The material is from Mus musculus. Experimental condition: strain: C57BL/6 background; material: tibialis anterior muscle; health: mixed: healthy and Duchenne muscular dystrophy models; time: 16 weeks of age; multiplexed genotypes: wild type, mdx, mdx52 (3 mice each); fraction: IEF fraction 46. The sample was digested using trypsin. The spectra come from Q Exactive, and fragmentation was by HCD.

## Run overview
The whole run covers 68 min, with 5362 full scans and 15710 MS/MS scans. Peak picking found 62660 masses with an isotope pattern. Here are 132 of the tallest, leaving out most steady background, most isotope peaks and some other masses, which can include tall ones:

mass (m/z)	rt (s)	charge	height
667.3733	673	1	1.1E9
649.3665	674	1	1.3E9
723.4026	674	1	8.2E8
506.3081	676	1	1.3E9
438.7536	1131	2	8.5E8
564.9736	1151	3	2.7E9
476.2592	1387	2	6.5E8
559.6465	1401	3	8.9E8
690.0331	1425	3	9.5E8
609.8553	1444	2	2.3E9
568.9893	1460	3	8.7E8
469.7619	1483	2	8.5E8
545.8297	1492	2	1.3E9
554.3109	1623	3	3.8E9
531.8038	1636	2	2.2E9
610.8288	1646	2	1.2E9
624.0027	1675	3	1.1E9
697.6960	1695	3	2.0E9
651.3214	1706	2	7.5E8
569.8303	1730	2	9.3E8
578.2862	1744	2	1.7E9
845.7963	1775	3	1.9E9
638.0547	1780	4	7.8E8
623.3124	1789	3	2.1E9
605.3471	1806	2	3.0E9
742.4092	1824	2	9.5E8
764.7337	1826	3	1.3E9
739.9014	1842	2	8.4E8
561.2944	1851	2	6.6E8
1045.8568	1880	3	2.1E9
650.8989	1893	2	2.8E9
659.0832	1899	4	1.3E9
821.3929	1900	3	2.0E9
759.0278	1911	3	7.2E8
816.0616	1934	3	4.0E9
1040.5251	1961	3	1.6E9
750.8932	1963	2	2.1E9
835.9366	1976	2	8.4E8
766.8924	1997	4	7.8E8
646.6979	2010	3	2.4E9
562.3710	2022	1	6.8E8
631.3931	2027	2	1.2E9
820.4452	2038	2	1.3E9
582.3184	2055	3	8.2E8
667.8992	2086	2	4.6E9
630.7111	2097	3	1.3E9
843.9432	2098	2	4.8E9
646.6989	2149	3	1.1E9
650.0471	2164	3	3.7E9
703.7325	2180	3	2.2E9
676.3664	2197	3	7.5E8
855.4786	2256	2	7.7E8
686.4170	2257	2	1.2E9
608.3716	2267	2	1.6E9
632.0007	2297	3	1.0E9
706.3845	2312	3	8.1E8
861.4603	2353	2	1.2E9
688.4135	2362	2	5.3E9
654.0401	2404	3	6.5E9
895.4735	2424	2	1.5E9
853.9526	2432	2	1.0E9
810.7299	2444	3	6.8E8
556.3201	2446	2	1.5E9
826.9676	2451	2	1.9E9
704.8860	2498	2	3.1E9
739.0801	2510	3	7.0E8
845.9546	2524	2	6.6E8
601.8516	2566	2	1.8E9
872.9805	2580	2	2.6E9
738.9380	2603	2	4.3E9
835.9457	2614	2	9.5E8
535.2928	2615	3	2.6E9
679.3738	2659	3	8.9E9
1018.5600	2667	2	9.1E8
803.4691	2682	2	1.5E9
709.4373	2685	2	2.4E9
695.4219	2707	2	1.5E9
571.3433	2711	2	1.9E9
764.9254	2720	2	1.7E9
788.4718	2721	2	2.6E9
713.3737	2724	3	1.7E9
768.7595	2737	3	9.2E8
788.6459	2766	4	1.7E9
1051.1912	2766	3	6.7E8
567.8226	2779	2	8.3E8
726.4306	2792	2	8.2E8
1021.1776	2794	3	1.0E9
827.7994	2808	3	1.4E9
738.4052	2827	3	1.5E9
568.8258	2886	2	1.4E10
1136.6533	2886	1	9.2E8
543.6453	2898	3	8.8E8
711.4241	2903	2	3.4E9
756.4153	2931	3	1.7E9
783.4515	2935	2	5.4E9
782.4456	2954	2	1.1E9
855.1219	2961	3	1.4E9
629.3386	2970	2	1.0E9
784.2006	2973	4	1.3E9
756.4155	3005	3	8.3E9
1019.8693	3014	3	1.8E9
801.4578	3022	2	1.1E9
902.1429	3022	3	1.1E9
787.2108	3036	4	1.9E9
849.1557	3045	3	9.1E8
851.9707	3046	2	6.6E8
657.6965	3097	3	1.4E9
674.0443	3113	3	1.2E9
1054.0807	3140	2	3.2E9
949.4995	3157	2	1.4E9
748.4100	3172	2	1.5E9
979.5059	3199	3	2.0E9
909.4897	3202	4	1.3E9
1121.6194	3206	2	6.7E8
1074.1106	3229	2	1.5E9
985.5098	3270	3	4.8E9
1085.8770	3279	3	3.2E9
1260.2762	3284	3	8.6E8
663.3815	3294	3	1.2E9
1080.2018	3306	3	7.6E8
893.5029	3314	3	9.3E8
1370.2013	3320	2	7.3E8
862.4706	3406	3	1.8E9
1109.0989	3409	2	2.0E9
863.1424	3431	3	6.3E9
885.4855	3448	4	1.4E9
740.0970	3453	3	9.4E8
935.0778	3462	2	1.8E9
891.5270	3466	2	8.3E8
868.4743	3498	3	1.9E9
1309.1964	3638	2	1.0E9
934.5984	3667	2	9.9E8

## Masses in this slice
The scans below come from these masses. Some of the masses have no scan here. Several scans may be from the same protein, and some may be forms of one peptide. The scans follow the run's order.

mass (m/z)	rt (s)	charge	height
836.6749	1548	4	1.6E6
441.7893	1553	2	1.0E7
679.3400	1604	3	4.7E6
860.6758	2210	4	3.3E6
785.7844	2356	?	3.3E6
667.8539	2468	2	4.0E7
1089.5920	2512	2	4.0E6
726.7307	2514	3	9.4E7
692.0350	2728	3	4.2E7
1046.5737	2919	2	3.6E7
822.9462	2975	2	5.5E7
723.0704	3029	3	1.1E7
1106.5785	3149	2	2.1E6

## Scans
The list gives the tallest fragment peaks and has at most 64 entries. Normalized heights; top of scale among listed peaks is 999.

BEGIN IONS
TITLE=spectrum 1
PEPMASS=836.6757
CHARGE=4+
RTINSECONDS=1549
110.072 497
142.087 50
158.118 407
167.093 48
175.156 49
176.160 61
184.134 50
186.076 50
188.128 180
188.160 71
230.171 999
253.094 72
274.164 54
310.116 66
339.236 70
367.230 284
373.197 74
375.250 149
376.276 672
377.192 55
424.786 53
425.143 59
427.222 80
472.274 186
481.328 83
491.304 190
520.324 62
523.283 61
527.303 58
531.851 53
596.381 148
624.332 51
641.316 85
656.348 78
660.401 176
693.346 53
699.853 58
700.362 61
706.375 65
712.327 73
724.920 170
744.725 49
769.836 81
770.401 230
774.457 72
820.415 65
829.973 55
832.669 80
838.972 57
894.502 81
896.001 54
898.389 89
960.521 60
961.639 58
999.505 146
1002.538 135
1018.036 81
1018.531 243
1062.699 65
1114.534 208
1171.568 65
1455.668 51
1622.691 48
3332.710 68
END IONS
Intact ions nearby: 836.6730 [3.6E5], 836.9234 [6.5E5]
Candidate: [+229.1629]-HSSTQTQDGHDDQEVEEQTLK[+229.1629]DK[+229.1629] picked at isotope +1 99%
Matched peaks: y1 (376.28), y2 (491.30), y3^2 (424.79), y4 (961.64), y4^2 (481.33), y5 (1062.70), y5^2 (531.85), y7^2 (660.40), y8^2 (724.92), y9^2 (774.46), y10^2 (838.97), y12^2 (960.52), y13^2 (1018.04), b1 (367.23), b5 (770.40), b7 (999.51), b8 (1114.53), b11^2 (712.33), b12^2 (769.84), b14^2 (898.39), y10-H2O^2 (829.97), y11-NH3^2 (894.50), b3-H2O (523.28), b4-H2O (624.33), b5-NH3^2 (377.19), b6-H2O^2 (427.22), a1 (339.24), HD internal (253.09), DGH internal (310.12), DGHD internal (425.14), H immonium (110.07), intact tag (230.17), y13^2+i (1018.53)

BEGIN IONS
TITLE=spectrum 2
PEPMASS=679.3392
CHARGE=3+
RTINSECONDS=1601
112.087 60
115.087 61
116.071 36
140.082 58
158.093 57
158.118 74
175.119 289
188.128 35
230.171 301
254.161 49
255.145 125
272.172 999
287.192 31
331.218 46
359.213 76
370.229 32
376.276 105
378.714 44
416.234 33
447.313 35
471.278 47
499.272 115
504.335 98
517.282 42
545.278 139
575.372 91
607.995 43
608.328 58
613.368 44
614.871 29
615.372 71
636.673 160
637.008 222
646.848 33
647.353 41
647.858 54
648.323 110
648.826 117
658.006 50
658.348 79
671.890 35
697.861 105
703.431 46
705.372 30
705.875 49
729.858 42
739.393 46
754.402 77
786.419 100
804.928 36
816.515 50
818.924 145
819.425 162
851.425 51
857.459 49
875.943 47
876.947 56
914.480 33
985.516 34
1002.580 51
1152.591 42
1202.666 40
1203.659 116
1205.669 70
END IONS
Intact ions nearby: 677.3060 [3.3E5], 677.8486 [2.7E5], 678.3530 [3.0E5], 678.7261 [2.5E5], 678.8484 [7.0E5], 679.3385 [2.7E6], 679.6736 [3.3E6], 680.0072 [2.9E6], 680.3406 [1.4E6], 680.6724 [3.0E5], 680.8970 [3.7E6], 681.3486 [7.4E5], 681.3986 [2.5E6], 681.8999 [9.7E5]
Candidate: [+229.1629]-GM[+15.9949]ETRPM[+15.9949]ETEVLEPR 90%
Matched peaks: y1 (175.12), y2 (272.17), y5 (613.37), b1 (287.19), y1-NH3 (158.09), y2-H2O (254.16), y2-NH3 (255.15), y10-CH4SO (1152.59), b2-CH4SO (370.23), b3-CH4SO (499.27), precursor-CH4SO^3 (658.01), R-NH3 immonium (112.09), intact tag (230.17)

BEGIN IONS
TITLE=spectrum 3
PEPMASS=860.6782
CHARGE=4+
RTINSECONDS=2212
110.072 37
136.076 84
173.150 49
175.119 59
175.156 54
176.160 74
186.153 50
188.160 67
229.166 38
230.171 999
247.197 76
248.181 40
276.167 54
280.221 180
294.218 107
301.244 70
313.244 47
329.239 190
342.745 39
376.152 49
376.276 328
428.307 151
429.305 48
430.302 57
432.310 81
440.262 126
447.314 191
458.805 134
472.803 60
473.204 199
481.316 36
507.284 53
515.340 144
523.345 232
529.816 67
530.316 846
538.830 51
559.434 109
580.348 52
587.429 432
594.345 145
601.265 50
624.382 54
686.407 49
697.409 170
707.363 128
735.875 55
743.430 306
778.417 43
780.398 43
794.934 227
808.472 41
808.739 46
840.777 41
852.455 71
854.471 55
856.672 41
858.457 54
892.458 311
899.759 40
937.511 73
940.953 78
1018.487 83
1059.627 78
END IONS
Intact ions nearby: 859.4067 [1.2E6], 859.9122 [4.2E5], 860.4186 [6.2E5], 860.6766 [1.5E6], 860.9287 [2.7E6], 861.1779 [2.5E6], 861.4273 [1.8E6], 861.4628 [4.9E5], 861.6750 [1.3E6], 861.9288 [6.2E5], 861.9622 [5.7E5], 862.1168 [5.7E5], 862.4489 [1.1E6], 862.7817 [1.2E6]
Candidate: [+229.1629]-K[+229.1629]PPYDQPC[+57.0215]DK[+229.1629]ETC[+57.0215]DC[+57.0215]DGYFK[+229.1629] 99%
Matched peaks: y1 (376.28), y2 (523.35), y3 (686.41), y4 (743.43), y5 (858.46), y6 (1018.49), y11^2 (940.95), b1 (587.43), b1^2 (294.22), b2^2 (342.75), b4^2 (472.80), b5 (1059.63), b5^2 (530.32), b6^2 (594.35), b9^2 (780.40), b16^3 (899.76), a1 (559.43), PYD internal (376.15), PPYD internal (473.20), PPYDQ internal (601.27), Y immonium (136.08), intact tag (230.17)

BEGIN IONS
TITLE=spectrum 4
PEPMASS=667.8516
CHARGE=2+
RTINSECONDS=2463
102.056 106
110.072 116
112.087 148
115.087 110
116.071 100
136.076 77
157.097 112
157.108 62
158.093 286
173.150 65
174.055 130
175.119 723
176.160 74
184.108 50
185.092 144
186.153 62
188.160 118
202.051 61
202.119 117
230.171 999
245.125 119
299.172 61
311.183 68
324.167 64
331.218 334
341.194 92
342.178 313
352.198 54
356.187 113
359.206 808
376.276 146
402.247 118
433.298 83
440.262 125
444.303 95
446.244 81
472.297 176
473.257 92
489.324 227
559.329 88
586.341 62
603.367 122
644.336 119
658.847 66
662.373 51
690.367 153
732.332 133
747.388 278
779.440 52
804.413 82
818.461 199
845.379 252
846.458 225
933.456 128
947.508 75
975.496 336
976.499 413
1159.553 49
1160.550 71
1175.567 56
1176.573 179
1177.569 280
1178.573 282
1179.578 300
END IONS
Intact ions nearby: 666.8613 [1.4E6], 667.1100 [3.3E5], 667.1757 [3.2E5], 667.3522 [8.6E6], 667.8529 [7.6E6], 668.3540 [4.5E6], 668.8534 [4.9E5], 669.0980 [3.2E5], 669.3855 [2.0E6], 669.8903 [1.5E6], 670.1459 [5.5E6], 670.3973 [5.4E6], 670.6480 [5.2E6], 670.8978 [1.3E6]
Candidate: [+229.1629]-ENLW[+31.9898]EVAGR 90%
Matched peaks: y1 (175.12), y4 (402.25), y8 (976.50), b2 (473.26), b3 (586.34), b4 (804.41), b5 (933.46), y1-H2O (157.11), y1-NH3 (158.09), y6-NH3 (732.33), a1 (331.22), precursor-H2O^2 (658.85), E immonium (102.06), R-NH3 immonium (112.09), intact tag (230.17)

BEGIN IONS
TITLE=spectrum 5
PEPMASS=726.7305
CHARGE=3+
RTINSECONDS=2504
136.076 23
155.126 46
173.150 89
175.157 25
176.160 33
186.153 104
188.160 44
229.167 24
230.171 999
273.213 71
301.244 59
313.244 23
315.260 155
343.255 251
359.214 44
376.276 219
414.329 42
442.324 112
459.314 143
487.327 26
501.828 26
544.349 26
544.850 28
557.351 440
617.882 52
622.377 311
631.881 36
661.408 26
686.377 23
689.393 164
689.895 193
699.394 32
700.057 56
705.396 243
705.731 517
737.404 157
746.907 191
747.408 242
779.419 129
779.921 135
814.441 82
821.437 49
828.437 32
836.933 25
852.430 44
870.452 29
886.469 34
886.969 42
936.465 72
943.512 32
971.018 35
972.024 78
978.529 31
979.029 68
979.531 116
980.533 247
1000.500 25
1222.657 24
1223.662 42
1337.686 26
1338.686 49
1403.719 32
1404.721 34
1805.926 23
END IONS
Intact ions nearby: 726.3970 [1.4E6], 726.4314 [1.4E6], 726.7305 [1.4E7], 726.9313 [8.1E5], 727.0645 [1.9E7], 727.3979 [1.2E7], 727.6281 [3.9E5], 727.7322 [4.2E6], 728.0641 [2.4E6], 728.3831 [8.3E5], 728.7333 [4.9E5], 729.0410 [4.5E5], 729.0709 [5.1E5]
Candidate: [+229.1629]-LVDSK[+229.1629]NFDDYM[+15.9949]K[+229.1629] 99%
Matched peaks: y1 (376.28), y3 (686.38), b1 (343.26), b2 (442.32), b3 (557.35), b7^2 (631.88), b8^2 (689.39), b9^2 (746.91), b10^2 (828.44), y2-CH4SO (459.31), y3-CH4SO (622.38), y4-CH4SO (737.40), y5-CH4SO (852.43), a1 (315.26), a2 (414.33), precursor-CH4SO^3 (705.40), Y immonium (136.08), intact tag (230.17), b8^2+i (689.90), precursor-CH4SO^3+i (705.73), b9^2+i (747.41)

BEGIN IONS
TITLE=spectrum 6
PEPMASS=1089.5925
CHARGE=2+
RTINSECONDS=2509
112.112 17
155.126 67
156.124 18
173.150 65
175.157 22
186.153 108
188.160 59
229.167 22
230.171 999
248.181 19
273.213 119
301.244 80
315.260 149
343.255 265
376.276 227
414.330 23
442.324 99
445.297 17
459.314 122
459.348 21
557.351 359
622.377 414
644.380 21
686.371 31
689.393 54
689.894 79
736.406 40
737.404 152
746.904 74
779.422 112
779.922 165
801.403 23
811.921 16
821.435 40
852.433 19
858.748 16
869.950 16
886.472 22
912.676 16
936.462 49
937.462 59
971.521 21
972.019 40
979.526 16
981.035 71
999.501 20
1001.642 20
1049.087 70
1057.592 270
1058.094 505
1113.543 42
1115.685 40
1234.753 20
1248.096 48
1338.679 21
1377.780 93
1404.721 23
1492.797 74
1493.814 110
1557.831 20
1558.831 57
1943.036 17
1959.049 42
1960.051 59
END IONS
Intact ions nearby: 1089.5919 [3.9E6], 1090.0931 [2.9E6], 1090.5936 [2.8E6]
The same neutral mass as scan 5, in a different charge state and at about the same time. The peaks in common include scan 5's b1, b2, b3, b8^2, b9^2, y1 and y3.
Candidate: [+229.1629]-LVDSK[+229.1629]NFDDYM[+15.9949]K[+229.1629] 99%
Matched peaks: y1 (376.28), y3 (686.37), y4 (801.40), b1 (343.26), b2 (442.32), b3 (557.35), b4 (644.38), b5 (1001.64), b6 (1115.69), b8 (1377.78), b8^2 (689.39), b9 (1492.80), b9^2 (746.90), y2-CH4SO (459.31), y3-CH4SO (622.38), y4-CH4SO (737.40), y5-CH4SO (852.43), y6-CH4SO (999.50), y7-CH4SO (1113.54), y9-CH4SO (1557.83), a1 (315.26), a2 (414.33), precursor-CH4SO^2 (1057.59), intact tag (230.17), b8^2+i (689.89), precursor-CH4SO^2+i (1058.09)

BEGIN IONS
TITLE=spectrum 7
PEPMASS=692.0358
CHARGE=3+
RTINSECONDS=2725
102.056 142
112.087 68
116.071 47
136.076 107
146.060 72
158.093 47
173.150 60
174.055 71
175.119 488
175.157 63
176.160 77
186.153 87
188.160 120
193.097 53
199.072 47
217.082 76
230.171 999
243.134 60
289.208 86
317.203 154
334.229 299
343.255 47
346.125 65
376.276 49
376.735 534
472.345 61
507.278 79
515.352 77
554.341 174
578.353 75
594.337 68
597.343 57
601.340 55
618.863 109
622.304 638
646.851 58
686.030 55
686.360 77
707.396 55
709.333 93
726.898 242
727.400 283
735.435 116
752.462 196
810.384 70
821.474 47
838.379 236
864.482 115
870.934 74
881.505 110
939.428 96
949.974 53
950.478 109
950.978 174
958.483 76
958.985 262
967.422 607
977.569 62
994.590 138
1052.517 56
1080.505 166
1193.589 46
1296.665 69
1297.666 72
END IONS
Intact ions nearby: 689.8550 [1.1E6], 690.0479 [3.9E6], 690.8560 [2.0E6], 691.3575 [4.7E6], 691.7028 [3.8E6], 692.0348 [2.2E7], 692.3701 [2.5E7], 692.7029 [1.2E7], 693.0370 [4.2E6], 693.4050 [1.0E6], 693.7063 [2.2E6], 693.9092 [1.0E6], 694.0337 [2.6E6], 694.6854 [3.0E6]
Candidate: [+229.1629]-SW[+3.9949]DSEEILEGYK[+229.1629]R 90%
Matched peaks: y1 (175.12), y4 (752.46), y4^2 (376.74), y5 (881.51), y6 (994.59), y7^2 (554.34), y8^2 (618.86), y10^2 (726.90), b1 (317.20), b2 (507.28), b3 (622.30), b4 (709.33), b5 (838.38), b6 (967.42), b7 (1080.51), b8 (1193.59), y1-NH3 (158.09), y2-NH3 (515.35), y4-NH3 (735.44), y5-NH3 (864.48), y6-NH3 (977.57), y12-NH3^2 (870.93), a1 (289.21), a5 (810.38), a6 (939.43), a7 (1052.52), precursor-H2O^3 (686.03), precursor-NH3^3 (686.36), SE-H2O internal (199.07), SE internal (217.08), EI internal (243.13), SEE internal (346.13), GYK[+229.1629] internal (578.35), EGYK[+229.1629] internal (707.40), E immonium (102.06), R-NH3 immonium (112.09), Y immonium (136.08), intact tag (230.17), y10^2+i (727.40)

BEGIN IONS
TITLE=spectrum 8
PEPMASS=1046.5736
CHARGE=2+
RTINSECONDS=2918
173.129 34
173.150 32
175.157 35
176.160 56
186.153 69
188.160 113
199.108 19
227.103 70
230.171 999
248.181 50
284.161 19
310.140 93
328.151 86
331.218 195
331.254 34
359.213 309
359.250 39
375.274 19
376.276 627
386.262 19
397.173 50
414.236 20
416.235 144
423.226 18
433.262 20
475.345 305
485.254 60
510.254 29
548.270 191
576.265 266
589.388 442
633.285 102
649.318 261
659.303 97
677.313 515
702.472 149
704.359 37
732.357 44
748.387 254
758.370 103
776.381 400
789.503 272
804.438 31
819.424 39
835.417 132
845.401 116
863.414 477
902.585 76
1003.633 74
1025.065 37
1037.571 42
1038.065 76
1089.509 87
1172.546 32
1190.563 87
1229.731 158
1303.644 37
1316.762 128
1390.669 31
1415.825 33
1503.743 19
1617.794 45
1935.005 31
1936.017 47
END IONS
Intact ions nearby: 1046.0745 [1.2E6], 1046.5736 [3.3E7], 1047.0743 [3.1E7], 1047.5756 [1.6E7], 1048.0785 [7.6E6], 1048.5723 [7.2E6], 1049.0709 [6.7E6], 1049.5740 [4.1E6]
Candidate: [+229.1629]-EGC[+57.0215]TVSPETISLNVK[+229.1629] 99%
Matched peaks: y1 (376.28), y2 (475.35), y3 (589.39), y4 (702.47), y5 (789.50), y6 (902.59), y7 (1003.63), y9 (1229.73), y10 (1316.76), y11 (1415.83), b1 (359.21), b2 (416.24), b3 (576.27), b4 (677.31), b5 (776.38), b6 (863.41), b8 (1089.51), b9 (1190.56), b10 (1303.64), b11 (1390.67), b13 (1617.79), y1-NH3 (359.25), b4-H2O (659.30), b5-H2O (758.37), b6-H2O (845.40), b9-H2O (1172.55), a1 (331.22), a3 (548.27), a4 (649.32), a5 (748.39), a6 (835.42), precursor-H2O^2 (1037.57), precursor-NH3^2 (1038.07), PE-CO internal (199.11), PE internal (227.10), VSP internal (284.16), PET-H2O internal (310.14), PET internal (328.15), SLNV internal (414.24), intact tag (230.17)

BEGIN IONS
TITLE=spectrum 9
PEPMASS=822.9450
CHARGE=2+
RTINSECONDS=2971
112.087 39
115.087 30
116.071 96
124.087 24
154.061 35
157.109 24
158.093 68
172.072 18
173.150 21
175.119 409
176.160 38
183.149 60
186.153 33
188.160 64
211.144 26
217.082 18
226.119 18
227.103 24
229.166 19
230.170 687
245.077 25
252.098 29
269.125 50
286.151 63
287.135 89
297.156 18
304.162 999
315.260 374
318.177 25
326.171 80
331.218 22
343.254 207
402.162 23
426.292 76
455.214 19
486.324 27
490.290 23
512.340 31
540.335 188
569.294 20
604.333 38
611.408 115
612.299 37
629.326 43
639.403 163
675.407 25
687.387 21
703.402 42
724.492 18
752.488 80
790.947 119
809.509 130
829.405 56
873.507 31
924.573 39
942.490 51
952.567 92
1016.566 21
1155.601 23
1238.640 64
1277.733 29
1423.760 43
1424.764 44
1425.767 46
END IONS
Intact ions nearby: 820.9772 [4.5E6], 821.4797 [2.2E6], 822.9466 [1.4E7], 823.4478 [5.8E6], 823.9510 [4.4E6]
Candidate: [+229.1629]-IM[+15.9949]NVIGE[+14.0157]PIDER 90%
Matched peaks: y1 (175.12), y2 (304.16), y5 (629.33), y7 (829.41), y8 (942.49), y10 (1155.60), b1 (343.25), b2 (490.29), b3 (604.33), b4 (703.40), b6 (873.51), b7 (1016.57), y1-H2O (157.11), y1-NH3 (158.09), y2-H2O (286.15), y2-NH3 (287.14), y3-NH3 (402.16), y5-NH3 (612.30), y10-H2O^2 (569.29), y11-CH4SO (1238.64), b2-CH4SO (426.29), b3-CH4SO (540.34), b4-CH4SO (639.40), b5-CH4SO (752.49), b6-CH4SO (809.51), b7-CH4SO (952.57), b10-CH4SO (1277.73), a1 (315.26), a4 (675.41), precursor-CH4SO^2 (790.95), PI-CO internal (183.15), PI internal (211.14), DE-CO internal (217.08), DE internal (245.08), PID internal (326.17), PIDE internal (455.21), R-NH3 immonium (112.09), intact tag (230.17)

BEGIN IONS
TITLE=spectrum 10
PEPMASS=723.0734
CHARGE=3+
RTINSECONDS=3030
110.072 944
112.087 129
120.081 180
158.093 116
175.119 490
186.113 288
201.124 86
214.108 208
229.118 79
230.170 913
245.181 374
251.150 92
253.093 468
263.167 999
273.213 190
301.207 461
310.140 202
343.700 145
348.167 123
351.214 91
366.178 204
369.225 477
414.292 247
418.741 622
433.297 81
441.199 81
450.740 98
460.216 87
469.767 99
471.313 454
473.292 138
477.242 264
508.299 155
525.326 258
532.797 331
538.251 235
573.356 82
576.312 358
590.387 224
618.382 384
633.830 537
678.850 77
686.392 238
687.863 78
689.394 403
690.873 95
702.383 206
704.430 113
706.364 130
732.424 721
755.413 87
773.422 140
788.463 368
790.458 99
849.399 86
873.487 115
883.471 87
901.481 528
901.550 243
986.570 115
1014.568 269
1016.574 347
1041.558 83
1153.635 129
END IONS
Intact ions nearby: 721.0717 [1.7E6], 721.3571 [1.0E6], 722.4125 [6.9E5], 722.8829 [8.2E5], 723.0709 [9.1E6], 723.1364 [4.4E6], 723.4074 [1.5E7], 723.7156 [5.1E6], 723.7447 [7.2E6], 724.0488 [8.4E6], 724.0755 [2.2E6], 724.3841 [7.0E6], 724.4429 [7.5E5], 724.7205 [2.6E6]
Candidate: [+229.1629]-LDK[+100.0160]SQIHDIVLVGGSTR 90%
Matched peaks: y1 (175.12), y5 (477.24), y6 (576.31), y7 (689.39), y8 (788.46), y9 (901.55), y10 (1016.57), y11 (1153.64), b3 (686.39), b3^2 (343.70), b4 (773.42), b5 (901.48), b6 (1014.57), b8^2 (633.83), y1-NH3 (158.09), y5-NH3 (460.22), b4-H2O (755.41), b5-H2O (883.47), a5 (873.49), a6 (986.57), IHD internal (366.18), H immonium (110.07), R-NH3 immonium (112.09), intact tag (230.17)

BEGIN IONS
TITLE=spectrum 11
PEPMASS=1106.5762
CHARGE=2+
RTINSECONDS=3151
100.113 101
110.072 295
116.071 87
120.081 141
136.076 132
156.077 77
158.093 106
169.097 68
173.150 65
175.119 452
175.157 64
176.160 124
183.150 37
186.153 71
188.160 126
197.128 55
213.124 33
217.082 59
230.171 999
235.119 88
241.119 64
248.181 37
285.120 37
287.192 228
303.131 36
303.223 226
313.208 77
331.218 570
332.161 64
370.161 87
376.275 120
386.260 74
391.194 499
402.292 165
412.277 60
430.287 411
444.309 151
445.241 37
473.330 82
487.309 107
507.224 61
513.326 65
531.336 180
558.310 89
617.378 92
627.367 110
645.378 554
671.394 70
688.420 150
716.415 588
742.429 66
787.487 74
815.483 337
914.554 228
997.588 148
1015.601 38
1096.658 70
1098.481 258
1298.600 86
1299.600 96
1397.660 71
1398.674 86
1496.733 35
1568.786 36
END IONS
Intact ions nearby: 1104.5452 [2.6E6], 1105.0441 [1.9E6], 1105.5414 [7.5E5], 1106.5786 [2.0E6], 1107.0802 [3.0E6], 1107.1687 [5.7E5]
Candidate: [+229.1629]-TVTNAVVTVPAYFNDSQ[+0.9840]R 98%
Matched peaks: y1 (175.12), y3 (391.19), y9 (1098.48), y11 (1298.60), y12 (1397.66), y13 (1496.73), b1 (331.22), b2 (430.29), b3 (531.34), b4 (645.38), b5 (716.42), b6 (815.48), b7 (914.55), b8 (1015.60), y1-NH3 (158.09), b2-H2O (412.28), b3-H2O (513.33), b4-H2O (627.37), b8-H2O (997.59), b9-H2O (1096.66), a1 (303.22), a2 (402.29), a4 (617.38), a5 (688.42), a6 (787.49), PA internal (169.10), VP internal (197.13), SQ[+0.9840] internal (217.08), PAY internal (332.16), F immonium (120.08), Y immonium (136.08), intact tag (230.17), y11+i (1299.60), y12+i (1398.67)

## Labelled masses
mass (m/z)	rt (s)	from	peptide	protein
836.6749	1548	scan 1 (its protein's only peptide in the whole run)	[+229.1629]-HSSTQTQDGHDDQEVEEQTLK[+229.1629]DK[+229.1629] picked at isotope +1	Akap9 (rests on one peptide)
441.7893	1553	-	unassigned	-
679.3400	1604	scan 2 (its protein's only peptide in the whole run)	[+229.1629]-GM[+15.9949]ETRPM[+15.9949]ETEVLEPR	Cstf2t (rests on one peptide)
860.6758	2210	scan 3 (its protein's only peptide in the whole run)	[+229.1629]-K[+229.1629]PPYDQPC[+57.0215]DK[+229.1629]ETC[+57.0215]DC[+57.0215]DGYFK[+229.1629]	Mpp3 (rests on one peptide)
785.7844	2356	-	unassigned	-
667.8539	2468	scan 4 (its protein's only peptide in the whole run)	[+229.1629]-ENLW[+31.9898]EVAGR	Jcad (rests on one peptide)
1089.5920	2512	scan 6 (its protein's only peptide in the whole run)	[+229.1629]-LVDSK[+229.1629]NFDDYM[+15.9949]K[+229.1629]	Fabp3 (rests on one peptide)
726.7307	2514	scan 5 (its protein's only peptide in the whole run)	[+229.1629]-LVDSK[+229.1629]NFDDYM[+15.9949]K[+229.1629]	Fabp3 (rests on one peptide)
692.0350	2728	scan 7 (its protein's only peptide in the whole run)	[+229.1629]-SW[+3.9949]DSEEILEGYK[+229.1629]R	Nars1 (rests on one peptide)
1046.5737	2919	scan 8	[+229.1629]-EGC[+57.0215]TVSPETISLNVK[+229.1629]	Opa1
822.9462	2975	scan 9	[+229.1629]-IM[+15.9949]NVIGE[+14.0157]PIDER	Atp5f1b
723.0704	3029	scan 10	[+229.1629]-LDK[+100.0160]SQIHDIVLVGGSTR	Hspa8
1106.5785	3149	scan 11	[+229.1629]-TVTNAVVTVPAYFNDSQ[+0.9840]R	Hspa8

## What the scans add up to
- Scans 10 and 11: 2 peptides of Heat shock cognate 71 kDa protein (Hspa8, P63017). These scans cover residues 138-155 and 326-342 of its 646 residues.